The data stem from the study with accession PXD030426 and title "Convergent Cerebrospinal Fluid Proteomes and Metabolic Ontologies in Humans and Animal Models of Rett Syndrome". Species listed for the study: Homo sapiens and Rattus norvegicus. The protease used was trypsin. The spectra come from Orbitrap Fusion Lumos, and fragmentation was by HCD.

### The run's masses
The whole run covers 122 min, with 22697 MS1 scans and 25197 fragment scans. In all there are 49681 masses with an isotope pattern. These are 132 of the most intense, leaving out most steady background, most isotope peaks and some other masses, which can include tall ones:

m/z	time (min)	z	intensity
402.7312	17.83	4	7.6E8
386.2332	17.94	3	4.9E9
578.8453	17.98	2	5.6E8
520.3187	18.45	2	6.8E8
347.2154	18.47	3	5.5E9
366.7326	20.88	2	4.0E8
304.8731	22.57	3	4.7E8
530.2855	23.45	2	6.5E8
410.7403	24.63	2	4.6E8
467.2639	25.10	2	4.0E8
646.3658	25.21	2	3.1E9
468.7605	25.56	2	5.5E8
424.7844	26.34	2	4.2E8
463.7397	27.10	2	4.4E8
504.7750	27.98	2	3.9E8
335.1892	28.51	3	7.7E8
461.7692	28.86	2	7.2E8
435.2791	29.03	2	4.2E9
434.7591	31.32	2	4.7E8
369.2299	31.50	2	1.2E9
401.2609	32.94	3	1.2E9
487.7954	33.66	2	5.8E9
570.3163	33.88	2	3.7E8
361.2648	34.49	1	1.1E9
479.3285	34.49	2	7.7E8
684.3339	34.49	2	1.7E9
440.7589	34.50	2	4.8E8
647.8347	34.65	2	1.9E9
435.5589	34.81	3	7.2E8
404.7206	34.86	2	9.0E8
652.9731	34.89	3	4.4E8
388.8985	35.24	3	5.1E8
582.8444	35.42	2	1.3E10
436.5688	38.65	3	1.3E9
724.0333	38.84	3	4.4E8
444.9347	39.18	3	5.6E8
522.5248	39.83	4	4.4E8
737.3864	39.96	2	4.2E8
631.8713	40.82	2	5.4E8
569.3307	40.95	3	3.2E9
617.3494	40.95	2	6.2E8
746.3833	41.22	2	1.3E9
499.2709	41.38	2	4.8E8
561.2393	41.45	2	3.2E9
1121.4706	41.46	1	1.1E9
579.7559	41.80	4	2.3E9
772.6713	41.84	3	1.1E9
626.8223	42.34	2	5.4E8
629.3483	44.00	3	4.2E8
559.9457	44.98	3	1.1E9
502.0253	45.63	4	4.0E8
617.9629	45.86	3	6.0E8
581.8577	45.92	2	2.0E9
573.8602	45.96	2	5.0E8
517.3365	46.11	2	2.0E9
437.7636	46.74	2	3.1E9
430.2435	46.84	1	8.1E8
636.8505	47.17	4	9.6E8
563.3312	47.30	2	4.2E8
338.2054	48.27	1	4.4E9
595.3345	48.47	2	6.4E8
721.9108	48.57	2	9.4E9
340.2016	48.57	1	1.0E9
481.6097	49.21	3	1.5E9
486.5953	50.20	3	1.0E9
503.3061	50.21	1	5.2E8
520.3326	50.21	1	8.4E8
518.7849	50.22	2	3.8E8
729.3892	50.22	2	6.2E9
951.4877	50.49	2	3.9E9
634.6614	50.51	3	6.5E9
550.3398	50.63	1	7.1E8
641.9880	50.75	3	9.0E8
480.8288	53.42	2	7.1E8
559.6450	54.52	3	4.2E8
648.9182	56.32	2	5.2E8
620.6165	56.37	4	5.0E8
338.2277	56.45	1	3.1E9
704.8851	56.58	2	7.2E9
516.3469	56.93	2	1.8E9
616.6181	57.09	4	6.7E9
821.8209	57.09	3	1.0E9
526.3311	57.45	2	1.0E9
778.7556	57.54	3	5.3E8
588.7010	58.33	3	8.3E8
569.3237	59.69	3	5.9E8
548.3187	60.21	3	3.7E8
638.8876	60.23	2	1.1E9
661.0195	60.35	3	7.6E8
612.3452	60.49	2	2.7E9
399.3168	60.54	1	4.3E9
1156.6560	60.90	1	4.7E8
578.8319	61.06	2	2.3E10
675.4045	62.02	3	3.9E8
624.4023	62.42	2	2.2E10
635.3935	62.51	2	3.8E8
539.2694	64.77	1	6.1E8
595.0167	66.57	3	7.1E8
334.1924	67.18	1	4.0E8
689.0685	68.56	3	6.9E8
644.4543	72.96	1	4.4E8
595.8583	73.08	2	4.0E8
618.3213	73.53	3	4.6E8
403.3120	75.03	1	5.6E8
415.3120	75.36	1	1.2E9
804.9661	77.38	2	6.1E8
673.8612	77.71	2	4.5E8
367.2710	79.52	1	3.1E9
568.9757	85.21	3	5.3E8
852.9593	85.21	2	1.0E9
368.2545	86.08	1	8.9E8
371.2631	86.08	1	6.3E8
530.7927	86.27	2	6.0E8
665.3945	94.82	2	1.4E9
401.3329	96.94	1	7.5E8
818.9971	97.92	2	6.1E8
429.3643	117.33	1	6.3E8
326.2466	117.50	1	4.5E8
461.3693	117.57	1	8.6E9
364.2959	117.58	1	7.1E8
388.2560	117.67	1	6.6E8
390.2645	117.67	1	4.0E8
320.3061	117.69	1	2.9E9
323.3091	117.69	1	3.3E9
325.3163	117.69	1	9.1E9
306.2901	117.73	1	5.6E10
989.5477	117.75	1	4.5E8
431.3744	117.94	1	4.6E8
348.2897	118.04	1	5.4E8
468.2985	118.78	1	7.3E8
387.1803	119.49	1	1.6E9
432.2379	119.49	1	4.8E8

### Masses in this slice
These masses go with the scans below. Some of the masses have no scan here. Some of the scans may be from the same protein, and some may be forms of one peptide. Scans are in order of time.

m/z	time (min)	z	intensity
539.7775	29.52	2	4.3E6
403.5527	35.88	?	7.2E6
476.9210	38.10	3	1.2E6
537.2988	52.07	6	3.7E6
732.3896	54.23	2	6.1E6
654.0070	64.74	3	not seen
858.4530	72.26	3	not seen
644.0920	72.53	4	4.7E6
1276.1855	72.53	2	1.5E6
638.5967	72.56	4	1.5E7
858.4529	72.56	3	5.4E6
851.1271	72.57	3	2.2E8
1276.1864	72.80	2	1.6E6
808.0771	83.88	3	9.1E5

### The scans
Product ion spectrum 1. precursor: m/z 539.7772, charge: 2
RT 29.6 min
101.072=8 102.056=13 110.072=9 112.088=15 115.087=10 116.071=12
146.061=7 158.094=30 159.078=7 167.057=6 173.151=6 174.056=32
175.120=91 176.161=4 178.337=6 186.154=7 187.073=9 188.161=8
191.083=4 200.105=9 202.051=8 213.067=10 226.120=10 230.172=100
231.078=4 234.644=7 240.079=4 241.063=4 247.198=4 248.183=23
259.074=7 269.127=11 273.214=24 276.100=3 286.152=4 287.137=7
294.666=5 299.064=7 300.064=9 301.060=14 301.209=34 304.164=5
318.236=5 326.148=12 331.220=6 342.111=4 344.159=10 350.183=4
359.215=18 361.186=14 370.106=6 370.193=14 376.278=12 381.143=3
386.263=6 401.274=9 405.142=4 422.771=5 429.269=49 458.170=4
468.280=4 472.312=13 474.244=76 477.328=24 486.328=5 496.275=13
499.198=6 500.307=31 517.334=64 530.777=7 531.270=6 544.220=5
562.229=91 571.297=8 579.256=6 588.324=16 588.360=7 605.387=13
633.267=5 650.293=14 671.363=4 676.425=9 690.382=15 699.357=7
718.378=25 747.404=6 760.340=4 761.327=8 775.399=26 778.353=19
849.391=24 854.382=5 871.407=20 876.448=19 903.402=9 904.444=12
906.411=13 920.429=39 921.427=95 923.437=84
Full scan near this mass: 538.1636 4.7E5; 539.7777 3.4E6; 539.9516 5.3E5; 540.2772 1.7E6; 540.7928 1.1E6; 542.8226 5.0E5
Peptide call: (tmt)-AQAW(diox)GER - 0.90
From: Apolipoprotein E (APOE, P02649, Homo sapiens)
Fragment assignments:
175.120: y1
304.164: y2
361.186: y3
579.256: y4
650.293: y5
778.353: y6
301.209: b1
429.269: b2
500.307: b3
718.378: b4
775.399: b5
904.444: b6
158.094: y1-NH3
286.152: y2-H2O
287.137: y2-NH3
344.159: y3-NH3
562.229: y4-NH3
633.267: y5-NH3
760.340: y6-H2O
761.327: y6-NH3
273.214: a1
401.274: a2
472.312: a3
690.382: a4
747.404: a5
876.448: a6
530.777: p-H2O(2+)
531.270: p-NH3(2+)
405.142: W(diox)GE internal
101.072: imm Q
102.056: imm E
112.088: imm R-NH3
230.172: whole tag

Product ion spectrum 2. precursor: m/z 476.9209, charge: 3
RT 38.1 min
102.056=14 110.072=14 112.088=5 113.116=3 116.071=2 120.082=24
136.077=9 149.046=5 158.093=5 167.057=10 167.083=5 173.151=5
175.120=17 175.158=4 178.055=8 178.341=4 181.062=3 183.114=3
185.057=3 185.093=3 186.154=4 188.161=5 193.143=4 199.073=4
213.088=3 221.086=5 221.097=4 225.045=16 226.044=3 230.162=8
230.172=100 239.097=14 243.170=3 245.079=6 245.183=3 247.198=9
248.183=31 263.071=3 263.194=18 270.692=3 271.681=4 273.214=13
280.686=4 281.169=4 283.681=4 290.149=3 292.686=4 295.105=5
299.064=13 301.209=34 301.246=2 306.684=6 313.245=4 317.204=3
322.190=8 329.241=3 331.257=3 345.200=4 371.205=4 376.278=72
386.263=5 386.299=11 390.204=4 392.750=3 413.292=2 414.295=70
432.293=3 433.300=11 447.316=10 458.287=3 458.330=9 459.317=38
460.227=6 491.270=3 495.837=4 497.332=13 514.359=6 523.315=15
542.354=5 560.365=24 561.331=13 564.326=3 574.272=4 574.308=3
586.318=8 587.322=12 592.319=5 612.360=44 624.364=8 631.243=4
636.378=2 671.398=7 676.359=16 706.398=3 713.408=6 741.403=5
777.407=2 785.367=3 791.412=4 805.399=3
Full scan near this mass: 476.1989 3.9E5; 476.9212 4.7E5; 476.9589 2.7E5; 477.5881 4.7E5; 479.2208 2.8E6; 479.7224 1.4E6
Peptide call: (tmt)-ALM(ox)DETM(ox)K(tmt) - 0.99
From: Apolipoprotein E (APOE, P02649, Homo sapiens)
Fragment assignments:
376.278: y1
523.315: y2
624.364: y3
290.149: y5(3+)
301.209: b1
414.295: b2
561.331: b3
676.359: b4
805.399: b5
459.317: y2-CH4SO
560.365: y3-CH4SO
497.332: b3-CH4SO
612.360: b4-CH4SO
741.403: b5-CH4SO
273.214: a1
386.299: a2
777.407: a5
102.056: imm E
230.172: whole tag

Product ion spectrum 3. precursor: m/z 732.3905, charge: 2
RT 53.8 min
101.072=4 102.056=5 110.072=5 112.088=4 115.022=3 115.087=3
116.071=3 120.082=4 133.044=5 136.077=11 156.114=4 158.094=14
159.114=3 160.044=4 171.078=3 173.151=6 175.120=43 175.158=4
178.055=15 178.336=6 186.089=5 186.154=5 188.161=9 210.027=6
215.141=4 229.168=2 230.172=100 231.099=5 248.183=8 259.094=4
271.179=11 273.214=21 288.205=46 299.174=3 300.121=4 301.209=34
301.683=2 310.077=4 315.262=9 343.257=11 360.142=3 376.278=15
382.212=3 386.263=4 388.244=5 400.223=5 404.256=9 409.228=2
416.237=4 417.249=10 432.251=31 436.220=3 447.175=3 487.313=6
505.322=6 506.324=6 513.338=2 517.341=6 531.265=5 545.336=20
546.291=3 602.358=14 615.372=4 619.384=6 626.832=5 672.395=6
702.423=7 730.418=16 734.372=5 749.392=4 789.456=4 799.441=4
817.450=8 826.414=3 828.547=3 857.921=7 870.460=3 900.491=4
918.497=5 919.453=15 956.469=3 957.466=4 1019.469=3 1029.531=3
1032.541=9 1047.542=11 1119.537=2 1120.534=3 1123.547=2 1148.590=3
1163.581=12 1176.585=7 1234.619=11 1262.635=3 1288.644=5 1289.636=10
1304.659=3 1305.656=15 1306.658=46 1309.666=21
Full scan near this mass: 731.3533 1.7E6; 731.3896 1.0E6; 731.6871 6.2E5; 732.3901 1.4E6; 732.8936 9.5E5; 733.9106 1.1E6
Peptide call: (tmt)-AMLGQSTEELR - 0.99
From: Apolipoprotein E (APOE, P02649, Homo sapiens)
Fragment assignments:
175.120: y1
288.205: y2
417.249: y3
546.291: y4
734.372: y6
919.453: y8
1032.541: y9
1163.581: y10
301.209: b1
432.251: b2
545.336: b3
602.358: b4
730.418: b5
817.450: b6
918.497: b7
1047.542: b8
1176.585: b9
158.094: y1-NH3
271.179: y2-NH3
400.223: y3-NH3
799.441: b6-H2O
900.491: b7-H2O
1029.531: b8-H2O
273.214: a1
404.256: a2
517.341: a3
702.423: a5
789.456: a6
1148.590: a9
186.089: GQ internal
231.099: TE internal
259.094: EE internal
299.174: LGQ internal
360.142: TEE internal
447.175: STEE internal
101.072: imm Q
102.056: imm E
112.088: imm R-NH3
230.172: whole tag

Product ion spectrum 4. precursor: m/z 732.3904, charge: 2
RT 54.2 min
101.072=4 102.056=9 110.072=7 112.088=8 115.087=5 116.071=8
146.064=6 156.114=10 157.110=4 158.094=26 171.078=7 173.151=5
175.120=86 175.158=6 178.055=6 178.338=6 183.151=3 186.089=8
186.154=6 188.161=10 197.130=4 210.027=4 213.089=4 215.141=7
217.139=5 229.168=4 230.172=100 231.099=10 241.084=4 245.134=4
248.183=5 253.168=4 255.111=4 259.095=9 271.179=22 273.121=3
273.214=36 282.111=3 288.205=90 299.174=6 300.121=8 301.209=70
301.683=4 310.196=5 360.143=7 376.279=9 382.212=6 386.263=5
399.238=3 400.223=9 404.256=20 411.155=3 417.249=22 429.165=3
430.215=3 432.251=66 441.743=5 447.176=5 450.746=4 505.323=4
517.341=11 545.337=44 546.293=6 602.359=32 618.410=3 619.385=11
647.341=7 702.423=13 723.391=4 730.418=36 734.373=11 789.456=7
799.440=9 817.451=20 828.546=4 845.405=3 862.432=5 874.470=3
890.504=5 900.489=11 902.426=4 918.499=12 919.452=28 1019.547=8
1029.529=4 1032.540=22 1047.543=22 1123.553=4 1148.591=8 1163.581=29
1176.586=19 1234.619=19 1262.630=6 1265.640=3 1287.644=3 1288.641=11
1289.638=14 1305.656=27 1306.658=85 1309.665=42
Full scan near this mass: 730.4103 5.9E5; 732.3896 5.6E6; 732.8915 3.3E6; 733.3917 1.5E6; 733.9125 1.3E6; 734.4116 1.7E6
Same precursor as scan 3 and at about the same time. Shared peaks include that scan's y1, y2, y3, y4, y6, y8, y9 and y10.
Peptide call: (tmt)-AMLGQSTEELR - 0.99
From: Apolipoprotein E (APOE, P02649, Homo sapiens)
Fragment assignments:
175.120: y1
288.205: y2
417.249: y3
546.293: y4
647.341: y5
734.373: y6
862.432: y7
919.452: y8
1032.540: y9
1163.581: y10
301.209: b1
432.251: b2
545.337: b3
602.359: b4
730.418: b5
817.451: b6
918.499: b7
1047.543: b8
1176.586: b9
157.110: y1-H2O
158.094: y1-NH3
271.179: y2-NH3
399.238: y3-H2O
400.223: y3-NH3
845.405: y7-NH3
902.426: y8-NH3
799.440: b6-H2O
900.489: b7-H2O
1029.529: b8-H2O
273.214: a1
404.256: a2
517.341: a3
702.423: a5
789.456: a6
890.504: a7
1019.547: a8
1148.591: a9
723.391: p-H2O(2+)
186.089: GQ internal
213.089: TE-H2O internal
217.139: ML-CO internal
231.099: TE internal
241.084: EE-H2O internal
245.134: ML internal
255.111: GQS-H2O internal
259.095: EE internal
273.121: GQS internal
299.174: LGQ internal
360.143: TEE internal
430.215: MLGQ internal
447.176: STEE internal
101.072: imm Q
102.056: imm E
112.088: imm R-NH3
230.172: whole tag

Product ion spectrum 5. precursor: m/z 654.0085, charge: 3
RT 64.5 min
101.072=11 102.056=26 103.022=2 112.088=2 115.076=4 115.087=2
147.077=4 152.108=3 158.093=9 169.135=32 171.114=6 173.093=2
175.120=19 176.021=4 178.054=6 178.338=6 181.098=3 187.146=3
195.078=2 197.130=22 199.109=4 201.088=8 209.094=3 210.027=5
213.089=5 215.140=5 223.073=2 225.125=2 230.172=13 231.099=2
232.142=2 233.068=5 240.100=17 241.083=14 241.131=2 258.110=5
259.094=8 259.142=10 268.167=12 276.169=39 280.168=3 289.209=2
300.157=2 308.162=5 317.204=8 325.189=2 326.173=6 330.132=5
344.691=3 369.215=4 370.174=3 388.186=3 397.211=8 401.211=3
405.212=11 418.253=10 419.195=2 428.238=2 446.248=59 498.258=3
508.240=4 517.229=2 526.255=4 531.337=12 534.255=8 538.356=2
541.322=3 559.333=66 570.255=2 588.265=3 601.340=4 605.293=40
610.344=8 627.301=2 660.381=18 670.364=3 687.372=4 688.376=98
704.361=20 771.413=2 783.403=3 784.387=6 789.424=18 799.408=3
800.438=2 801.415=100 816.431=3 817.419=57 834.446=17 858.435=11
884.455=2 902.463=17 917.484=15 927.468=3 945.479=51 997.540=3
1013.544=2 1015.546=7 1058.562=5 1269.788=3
Peptide call: (tmt)-SELEEQLTPVAEETR - 0.99
From: Apolipoprotein E (APOE, P02649, Homo sapiens)
Fragment assignments:
175.120: y1
276.169: y2
405.212: y3
534.255: y4
605.293: y5
704.361: y6
801.415: y7
401.211: y7(2+)
902.463: y8
1015.546: y9
317.204: b1
446.248: b2
559.333: b3
688.376: b4
817.419: b5
945.479: b6
1058.562: b7
158.093: y1-NH3
259.142: y2-NH3
388.186: y3-NH3
517.229: y4-NH3
588.265: y5-NH3
783.403: y7-H2O
784.387: y7-NH3
884.455: y8-H2O
997.540: y9-H2O
428.238: b2-H2O
541.322: b3-H2O
670.364: b4-H2O
799.408: b5-H2O
927.468: b6-H2O
289.209: a1
418.253: a2
531.337: a3
660.381: a4
789.424: a5
917.484: a6
169.135: PV-CO internal
171.114: VA internal
173.093: AE-CO internal
181.098: TP-H2O internal
187.146: LT-CO internal
197.130: PV internal
199.109: TP internal
201.088: AE internal
213.089: ET-H2O internal
215.140: LT internal
231.099: ET internal
240.100: EQ-H2O internal
241.083: EE-H2O internal
258.110: EQ internal
259.094: EE internal
268.167: PVA internal
300.157: VAE internal
330.132: AEE internal
369.215: TPVA internal
397.211: PVAE internal
526.255: PVAEE internal
627.301: PVAEET internal
101.072: imm Q
102.056: imm E
112.088: imm R-NH3
230.172: whole tag

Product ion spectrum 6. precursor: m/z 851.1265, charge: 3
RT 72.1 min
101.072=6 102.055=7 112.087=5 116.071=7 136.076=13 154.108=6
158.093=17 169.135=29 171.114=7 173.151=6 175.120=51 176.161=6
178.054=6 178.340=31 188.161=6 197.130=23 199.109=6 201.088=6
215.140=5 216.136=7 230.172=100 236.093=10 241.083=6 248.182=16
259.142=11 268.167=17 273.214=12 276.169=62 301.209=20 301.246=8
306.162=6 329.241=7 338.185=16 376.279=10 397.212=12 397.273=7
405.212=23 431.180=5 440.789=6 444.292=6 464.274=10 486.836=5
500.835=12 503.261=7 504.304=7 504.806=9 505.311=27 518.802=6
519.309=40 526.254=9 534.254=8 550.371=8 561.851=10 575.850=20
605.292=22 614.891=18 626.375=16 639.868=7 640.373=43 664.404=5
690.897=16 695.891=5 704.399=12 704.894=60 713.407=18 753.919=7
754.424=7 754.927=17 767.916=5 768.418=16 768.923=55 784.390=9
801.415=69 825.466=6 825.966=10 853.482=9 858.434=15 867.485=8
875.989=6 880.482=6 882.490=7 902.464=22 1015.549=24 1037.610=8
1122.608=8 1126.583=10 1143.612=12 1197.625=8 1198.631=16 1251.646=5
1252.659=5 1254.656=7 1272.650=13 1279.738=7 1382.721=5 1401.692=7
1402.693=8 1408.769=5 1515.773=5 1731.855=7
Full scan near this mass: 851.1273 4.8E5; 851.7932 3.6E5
Relative to scan 5, the neutral mass is about 591.35 Da heavier. The peaks in common include scan 5's y1, y2, y3, y4, y5, y7, y8 and y9. Moved by the same mass: scan 5's b2 to 1037.610 (b5 here), b4 to 1279.738 (b7 here), b5 to 1408.769 (b8 here).
Peptide call: (tmt)-AYK(tmt)SELEEQLTPVAEETR - 0.99
From: Apolipoprotein E (APOE, P02649, Homo sapiens)
Fragment assignments:
175.120: y1
276.169: y2
405.212: y3
534.254: y4
605.292: y5
801.415: y7
902.464: y8
1015.549: y9
1143.612: y10
1272.650: y11
1401.692: y12
301.209: b1
464.274: b2
1037.610: b5
519.309: b5(2+)
575.850: b6(2+)
1279.738: b7
640.373: b7(2+)
1408.769: b8
704.894: b8(2+)
768.923: b9(2+)
825.466: b10(2+)
875.989: b11(2+)
158.093: y1-NH3
259.142: y2-NH3
784.390: y7-NH3
1126.583: y10-NH3
695.891: b8-H2O(2+)
867.485: b11-NH3(2+)
273.214: a1
169.135: PV-CO internal
171.114: VA internal
197.130: PV internal
199.109: TP internal
201.088: AE internal
215.140: LT internal
268.167: PVA internal
397.212: PVAE internal
431.180: AEET internal
526.254: PVAEE internal
101.072: imm Q
102.055: imm E
112.087: imm R-NH3
136.076: imm Y
230.172: whole tag
825.966: b10(2+) 13C
1402.693: y12 13C

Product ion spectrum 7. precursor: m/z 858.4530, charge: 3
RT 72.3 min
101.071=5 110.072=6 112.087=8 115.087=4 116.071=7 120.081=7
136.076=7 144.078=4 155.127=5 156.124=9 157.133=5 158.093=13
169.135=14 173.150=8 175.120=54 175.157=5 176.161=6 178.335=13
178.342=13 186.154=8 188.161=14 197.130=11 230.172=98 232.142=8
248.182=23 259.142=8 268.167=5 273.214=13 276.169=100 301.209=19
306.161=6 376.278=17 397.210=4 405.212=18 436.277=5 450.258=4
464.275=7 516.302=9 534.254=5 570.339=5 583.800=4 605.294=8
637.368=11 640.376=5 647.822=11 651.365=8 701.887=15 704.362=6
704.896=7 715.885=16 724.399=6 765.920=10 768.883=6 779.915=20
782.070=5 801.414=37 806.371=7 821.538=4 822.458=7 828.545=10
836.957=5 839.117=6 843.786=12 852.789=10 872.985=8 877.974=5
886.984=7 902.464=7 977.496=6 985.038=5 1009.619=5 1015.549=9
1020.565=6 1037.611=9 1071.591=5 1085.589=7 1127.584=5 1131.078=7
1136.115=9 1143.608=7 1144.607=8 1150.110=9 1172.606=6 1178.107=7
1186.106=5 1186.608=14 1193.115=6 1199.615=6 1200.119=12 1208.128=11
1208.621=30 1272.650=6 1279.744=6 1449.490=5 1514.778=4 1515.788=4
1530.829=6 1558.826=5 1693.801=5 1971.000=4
Relative to scan 6, this peptide measures about 21.98 Da heavier. The peaks in common include scan 6's y2, y3, y4, y5, y7, y8, y9 and y10. Moved by the same mass, divided by the ion's charge: that scan's b8(2+) to 715.885, b9(2+) to 779.915, b11(2+) to 886.984.
Peptide call: (tmt)-AYK(tmt)SELEEQLTPVAEETR plus a sodium ion in place of a proton (+21.982 Da), site not determined - 0.90
From: Apolipoprotein E (APOE, P02649, Homo sapiens)
Fragment assignments:
175.120: y1
276.169: y2
405.212: y3
534.254: y4
605.294: y5
704.362: y6
801.414: y7
902.464: y8
1015.549: y9
1143.608: y10
647.822: y11(2+)
768.883: y13(2+)
301.209: b1
464.275: b2
821.538: b3
1037.611: b5
1279.744: b7
640.376: b7(2+)
715.885: b8(2+)
1558.826: b9
779.915: b9(2+)
886.984: b11(2+)
985.038: b13(2+)
1020.565: b14(2+)
1200.119: b17(2+)
158.093: y1-NH3
259.142: y2-NH3
877.974: b11-H2O(2+)
273.214: a1
436.277: a2
1009.619: a5
1530.829: a9
852.789: p-NH3(3+)
169.135: PV-CO internal
197.130: PV internal
268.167: PVA internal
397.210: PVAE internal
101.071: imm Q
112.087: imm R-NH3
136.076: imm Y
230.172: whole tag
1144.607: y10 13C

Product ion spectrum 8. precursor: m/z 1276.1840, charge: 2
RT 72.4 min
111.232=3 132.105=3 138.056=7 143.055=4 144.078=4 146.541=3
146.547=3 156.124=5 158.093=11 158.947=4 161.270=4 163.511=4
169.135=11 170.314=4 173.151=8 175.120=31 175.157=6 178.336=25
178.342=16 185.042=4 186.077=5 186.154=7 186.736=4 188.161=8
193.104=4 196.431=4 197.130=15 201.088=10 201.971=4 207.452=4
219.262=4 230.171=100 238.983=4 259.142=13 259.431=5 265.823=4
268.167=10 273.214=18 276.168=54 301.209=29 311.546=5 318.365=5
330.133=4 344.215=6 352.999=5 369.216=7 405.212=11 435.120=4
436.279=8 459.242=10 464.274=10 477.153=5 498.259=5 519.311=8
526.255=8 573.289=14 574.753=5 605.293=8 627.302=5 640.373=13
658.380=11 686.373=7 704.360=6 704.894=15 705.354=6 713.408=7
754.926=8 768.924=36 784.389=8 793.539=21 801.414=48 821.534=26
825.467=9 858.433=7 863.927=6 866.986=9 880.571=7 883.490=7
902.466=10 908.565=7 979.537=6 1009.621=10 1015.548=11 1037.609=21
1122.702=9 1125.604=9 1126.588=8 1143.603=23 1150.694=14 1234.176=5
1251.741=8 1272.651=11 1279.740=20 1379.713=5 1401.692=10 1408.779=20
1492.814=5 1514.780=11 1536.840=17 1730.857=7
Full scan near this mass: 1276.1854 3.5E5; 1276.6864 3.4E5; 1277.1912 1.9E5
The same neutral mass as scan 6, at another charge and at about the same time. Shared peaks include that scan's y3, y5, y7, y8, y9, y10, y11 and y12.
Peptide call: (tmt)-AYK(tmt)SELEEQLTPVAEETR - 0.99
From: Apolipoprotein E (APOE, P02649, Homo sapiens)
Fragment assignments:
175.120: y1
276.168: y2
405.212: y3
605.293: y5
704.360: y6
801.414: y7
902.466: y8
1015.548: y9
1143.603: y10
1272.651: y11
1401.692: y12
1514.780: y13
1730.857: y15
301.209: b1
464.274: b2
821.534: b3
908.565: b4
1037.609: b5
1150.694: b6
1279.740: b7
1408.779: b8
1536.840: b9
768.924: b9(2+)
825.467: b10(2+)
158.093: y1-NH3
259.142: y2-NH3
784.389: y7-NH3
1125.604: y10-H2O
1126.588: y10-NH3
866.986: b11-H2O(2+)
273.214: a1
436.279: a2
793.539: a3
880.571: a4
1009.621: a5
1122.702: a6
1251.741: a7
169.135: PV-CO internal
197.130: PV internal
201.088: AE internal
268.167: PVA internal
330.133: AEE internal
369.216: TPVA internal
526.255: PVAEE internal
627.302: PVAEET internal
230.171: whole tag

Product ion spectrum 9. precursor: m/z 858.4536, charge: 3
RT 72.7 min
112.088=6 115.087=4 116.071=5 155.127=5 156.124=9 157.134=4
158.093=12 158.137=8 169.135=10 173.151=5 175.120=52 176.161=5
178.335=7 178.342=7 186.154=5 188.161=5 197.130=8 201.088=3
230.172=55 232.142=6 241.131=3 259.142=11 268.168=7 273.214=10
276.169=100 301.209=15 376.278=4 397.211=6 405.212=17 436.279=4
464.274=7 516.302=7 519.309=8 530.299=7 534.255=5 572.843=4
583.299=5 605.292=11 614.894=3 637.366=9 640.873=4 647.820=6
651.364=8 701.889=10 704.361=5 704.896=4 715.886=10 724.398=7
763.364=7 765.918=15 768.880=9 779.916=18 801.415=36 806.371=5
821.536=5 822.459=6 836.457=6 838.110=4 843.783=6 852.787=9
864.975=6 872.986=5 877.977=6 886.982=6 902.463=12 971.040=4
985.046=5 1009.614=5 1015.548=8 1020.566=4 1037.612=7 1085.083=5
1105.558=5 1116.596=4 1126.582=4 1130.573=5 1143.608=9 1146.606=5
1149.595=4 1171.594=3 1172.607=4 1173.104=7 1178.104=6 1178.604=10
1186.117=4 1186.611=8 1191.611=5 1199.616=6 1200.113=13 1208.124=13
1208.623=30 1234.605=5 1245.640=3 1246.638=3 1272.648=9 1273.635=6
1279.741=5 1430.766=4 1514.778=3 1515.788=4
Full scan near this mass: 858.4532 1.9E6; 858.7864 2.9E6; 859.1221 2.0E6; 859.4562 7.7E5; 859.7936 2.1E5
Same precursor as scan 7 and at about the same time. A modification may sit on another residue here, which would move the fragments between the two sites. Recurring here: that scan's y4, y5, y6, y7, y8, y9, y10 and y13(2+).
Peptide call: (tmt)-AYK(tmt)SELEEQLTPVAEETR with a sodium ion in place of a proton (+21.982 Da); the site is not settled - 0.90
From: Apolipoprotein E (APOE, P02649, Homo sapiens)
Fragment assignments:
175.120: y1
276.169: y2
405.212: y3
534.255: y4
605.292: y5
704.361: y6
801.415: y7
902.463: y8
1015.548: y9
1143.608: y10
1272.648: y11
768.880: y13(2+)
301.209: b1
464.274: b2
821.536: b3
1037.612: b5
519.309: b5(2+)
651.364: b7(2+)
1430.766: b8
715.886: b8(2+)
779.916: b9(2+)
836.457: b10(2+)
886.982: b11(2+)
985.046: b13(2+)
1020.566: b14(2+)
1085.083: b15(2+)
1149.595: b16(2+)
158.093: y1-NH3
259.142: y2-NH3
1126.582: y10-NH3
877.977: b11-H2O(2+)
1191.611: b17-NH3(2+)
273.214: a1
436.279: a2
1009.614: a5
852.787: p-NH3(3+)
169.135: PV-CO internal
197.130: PV internal
201.088: AE internal
268.168: PVA internal
397.211: PVAE internal
112.088: imm R-NH3
230.172: whole tag

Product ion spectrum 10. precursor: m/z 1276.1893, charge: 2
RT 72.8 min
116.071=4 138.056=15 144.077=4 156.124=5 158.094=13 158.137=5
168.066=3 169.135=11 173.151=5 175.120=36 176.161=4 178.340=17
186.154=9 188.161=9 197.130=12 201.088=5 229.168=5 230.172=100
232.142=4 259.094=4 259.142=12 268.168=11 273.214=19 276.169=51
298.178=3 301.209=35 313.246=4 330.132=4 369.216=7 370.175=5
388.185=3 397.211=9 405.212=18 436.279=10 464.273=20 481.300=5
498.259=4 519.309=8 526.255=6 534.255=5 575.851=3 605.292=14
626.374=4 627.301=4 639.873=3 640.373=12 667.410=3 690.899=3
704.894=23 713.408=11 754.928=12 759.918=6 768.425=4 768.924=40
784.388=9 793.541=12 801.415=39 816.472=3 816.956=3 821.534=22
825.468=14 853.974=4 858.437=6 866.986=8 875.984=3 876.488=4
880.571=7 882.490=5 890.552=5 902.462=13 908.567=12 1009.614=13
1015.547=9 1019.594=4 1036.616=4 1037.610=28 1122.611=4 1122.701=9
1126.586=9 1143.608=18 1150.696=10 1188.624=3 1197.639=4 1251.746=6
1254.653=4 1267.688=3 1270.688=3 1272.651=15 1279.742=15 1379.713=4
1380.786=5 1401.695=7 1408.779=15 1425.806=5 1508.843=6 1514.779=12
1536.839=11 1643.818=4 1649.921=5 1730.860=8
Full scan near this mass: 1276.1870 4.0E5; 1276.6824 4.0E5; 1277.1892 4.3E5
Same neutral mass as scan 6, in a different charge state. Recurring here: that scan's y4, y5, y7, y8, y9, y10, y11 and y12.
Peptide call: (tmt)-AYK(tmt)SELEEQLTPVAEETR - 0.99
From: Apolipoprotein E (APOE, P02649, Homo sapiens)
Fragment assignments:
175.120: y1
276.169: y2
405.212: y3
534.255: y4
605.292: y5
801.415: y7
902.462: y8
1015.547: y9
1143.608: y10
1272.651: y11
1401.695: y12
1514.779: y13
1643.818: y14
1730.860: y15
301.209: b1
464.273: b2
821.534: b3
908.567: b4
1037.610: b5
1150.696: b6
1279.742: b7
1408.779: b8
1536.839: b9
768.924: b9(2+)
1649.921: b10
825.468: b10(2+)
875.984: b11(2+)
158.094: y1-NH3
259.142: y2-NH3
388.185: y3-NH3
784.388: y7-NH3
1126.586: y10-NH3
890.552: b4-H2O
1019.594: b5-H2O
759.918: b9-H2O(2+)
816.956: b10-NH3(2+)
866.986: b11-H2O(2+)
273.214: a1
436.279: a2
793.541: a3
880.571: a4
1009.614: a5
1122.701: a6
1251.746: a7
1380.786: a8
1508.843: a9
1267.688: p-NH3(2+)
169.135: PV-CO internal
197.130: PV internal
201.088: AE internal
259.094: EE internal
268.168: PVA internal
298.178: TPV internal
330.132: AEE internal
369.216: TPVA internal
397.211: PVAE internal
526.255: PVAEE internal
627.301: PVAEET internal
230.172: whole tag
876.488: b11(2+) 13C

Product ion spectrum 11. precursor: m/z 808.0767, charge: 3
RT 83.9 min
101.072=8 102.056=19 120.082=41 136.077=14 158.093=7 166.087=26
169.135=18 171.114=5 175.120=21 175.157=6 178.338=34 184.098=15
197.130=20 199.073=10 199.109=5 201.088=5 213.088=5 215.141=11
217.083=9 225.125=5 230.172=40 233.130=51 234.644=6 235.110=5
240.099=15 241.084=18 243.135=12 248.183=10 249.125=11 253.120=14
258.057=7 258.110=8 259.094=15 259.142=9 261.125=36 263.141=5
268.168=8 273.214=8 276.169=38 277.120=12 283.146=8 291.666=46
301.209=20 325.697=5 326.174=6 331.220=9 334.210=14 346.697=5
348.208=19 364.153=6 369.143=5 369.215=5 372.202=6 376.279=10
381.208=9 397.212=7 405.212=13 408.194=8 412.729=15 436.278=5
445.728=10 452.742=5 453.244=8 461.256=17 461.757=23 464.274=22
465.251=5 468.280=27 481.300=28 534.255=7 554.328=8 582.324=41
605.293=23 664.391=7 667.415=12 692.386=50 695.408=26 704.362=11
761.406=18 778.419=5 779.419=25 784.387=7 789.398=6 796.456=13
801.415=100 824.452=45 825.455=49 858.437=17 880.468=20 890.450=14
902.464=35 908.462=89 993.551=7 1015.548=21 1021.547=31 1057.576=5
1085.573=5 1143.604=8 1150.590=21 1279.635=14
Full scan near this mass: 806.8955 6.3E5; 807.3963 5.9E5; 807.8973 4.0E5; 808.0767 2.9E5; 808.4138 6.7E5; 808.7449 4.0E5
Against scan 8, this peptide measures about 129.15 Da lighter. Recurring here: scan 8's y2, y3, y5, y6, y7, y8, y9 and y10. Moved by the same mass: that scan's b3 to 692.386, b4 to 779.419, b5 to 908.462, b6 to 1021.547, b7 to 1150.590.
Peptide call: (tmt)-AYK(succ)SELEEQLTPVAEETR - 0.90
From: Apolipoprotein E (APOE, P02649, Homo sapiens)
Fragment assignments:
175.120: y1
276.169: y2
405.212: y3
534.255: y4
605.293: y5
704.362: y6
801.415: y7
902.464: y8
1015.548: y9
1143.604: y10
301.209: b1
464.274: b2
692.386: b3
346.697: b3(2+)
779.419: b4
908.462: b5
1021.547: b6
1150.590: b7
1279.635: b8
158.093: y1-NH3
259.142: y2-NH3
784.387: y7-NH3
761.406: b4-H2O
381.208: b4-H2O(2+)
890.450: b5-H2O
445.728: b5-H2O(2+)
273.214: a1
436.278: a2
664.391: a3
880.468: a5
993.551: a6
268.168: PVA internal
369.215: TPVA internal
397.212: PVAE internal
101.072: imm Q
102.056: imm E
136.077: imm Y
230.172: whole tag

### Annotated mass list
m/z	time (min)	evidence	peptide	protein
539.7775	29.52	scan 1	(tmt)-AQAW(diox)GER	APOE
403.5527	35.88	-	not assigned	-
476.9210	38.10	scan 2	(tmt)-ALM(ox)DETM(ox)K(tmt)	APOE
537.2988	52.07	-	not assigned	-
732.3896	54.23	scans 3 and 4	(tmt)-AMLGQSTEELR	APOE
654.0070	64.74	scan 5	(tmt)-SELEEQLTPVAEETR	APOE
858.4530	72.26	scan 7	(tmt)-AYK(tmt)SELEEQLTPVAEETR with a sodium ion in place of a proton (+21.982 Da); the site is not settled	APOE
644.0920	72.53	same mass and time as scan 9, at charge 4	(tmt)-AYK(tmt)SELEEQLTPVAEETR + a sodium ion in place of a proton (+21.982 Da) (site open)	APOE
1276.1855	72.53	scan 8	(tmt)-AYK(tmt)SELEEQLTPVAEETR	APOE
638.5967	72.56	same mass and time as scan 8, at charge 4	(tmt)-AYK(tmt)SELEEQLTPVAEETR	APOE
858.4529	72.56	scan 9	(tmt)-AYK(tmt)SELEEQLTPVAEETR with a sodium ion in place of a proton (+21.982 Da) (unlocalised)	APOE
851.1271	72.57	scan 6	(tmt)-AYK(tmt)SELEEQLTPVAEETR	APOE
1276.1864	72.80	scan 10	(tmt)-AYK(tmt)SELEEQLTPVAEETR	APOE
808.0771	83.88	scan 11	(tmt)-AYK(succ)SELEEQLTPVAEETR	APOE

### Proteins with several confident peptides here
- Scans 1, 2, 3, 4, 5, 6, 7, 8, 9, 10 and 11: 5 peptides of Apolipoprotein E (APOE, P02649, Homo sapiens). These scans cover residues 80-87, 91-108, 142-152 and 225-231 of its 317 residues.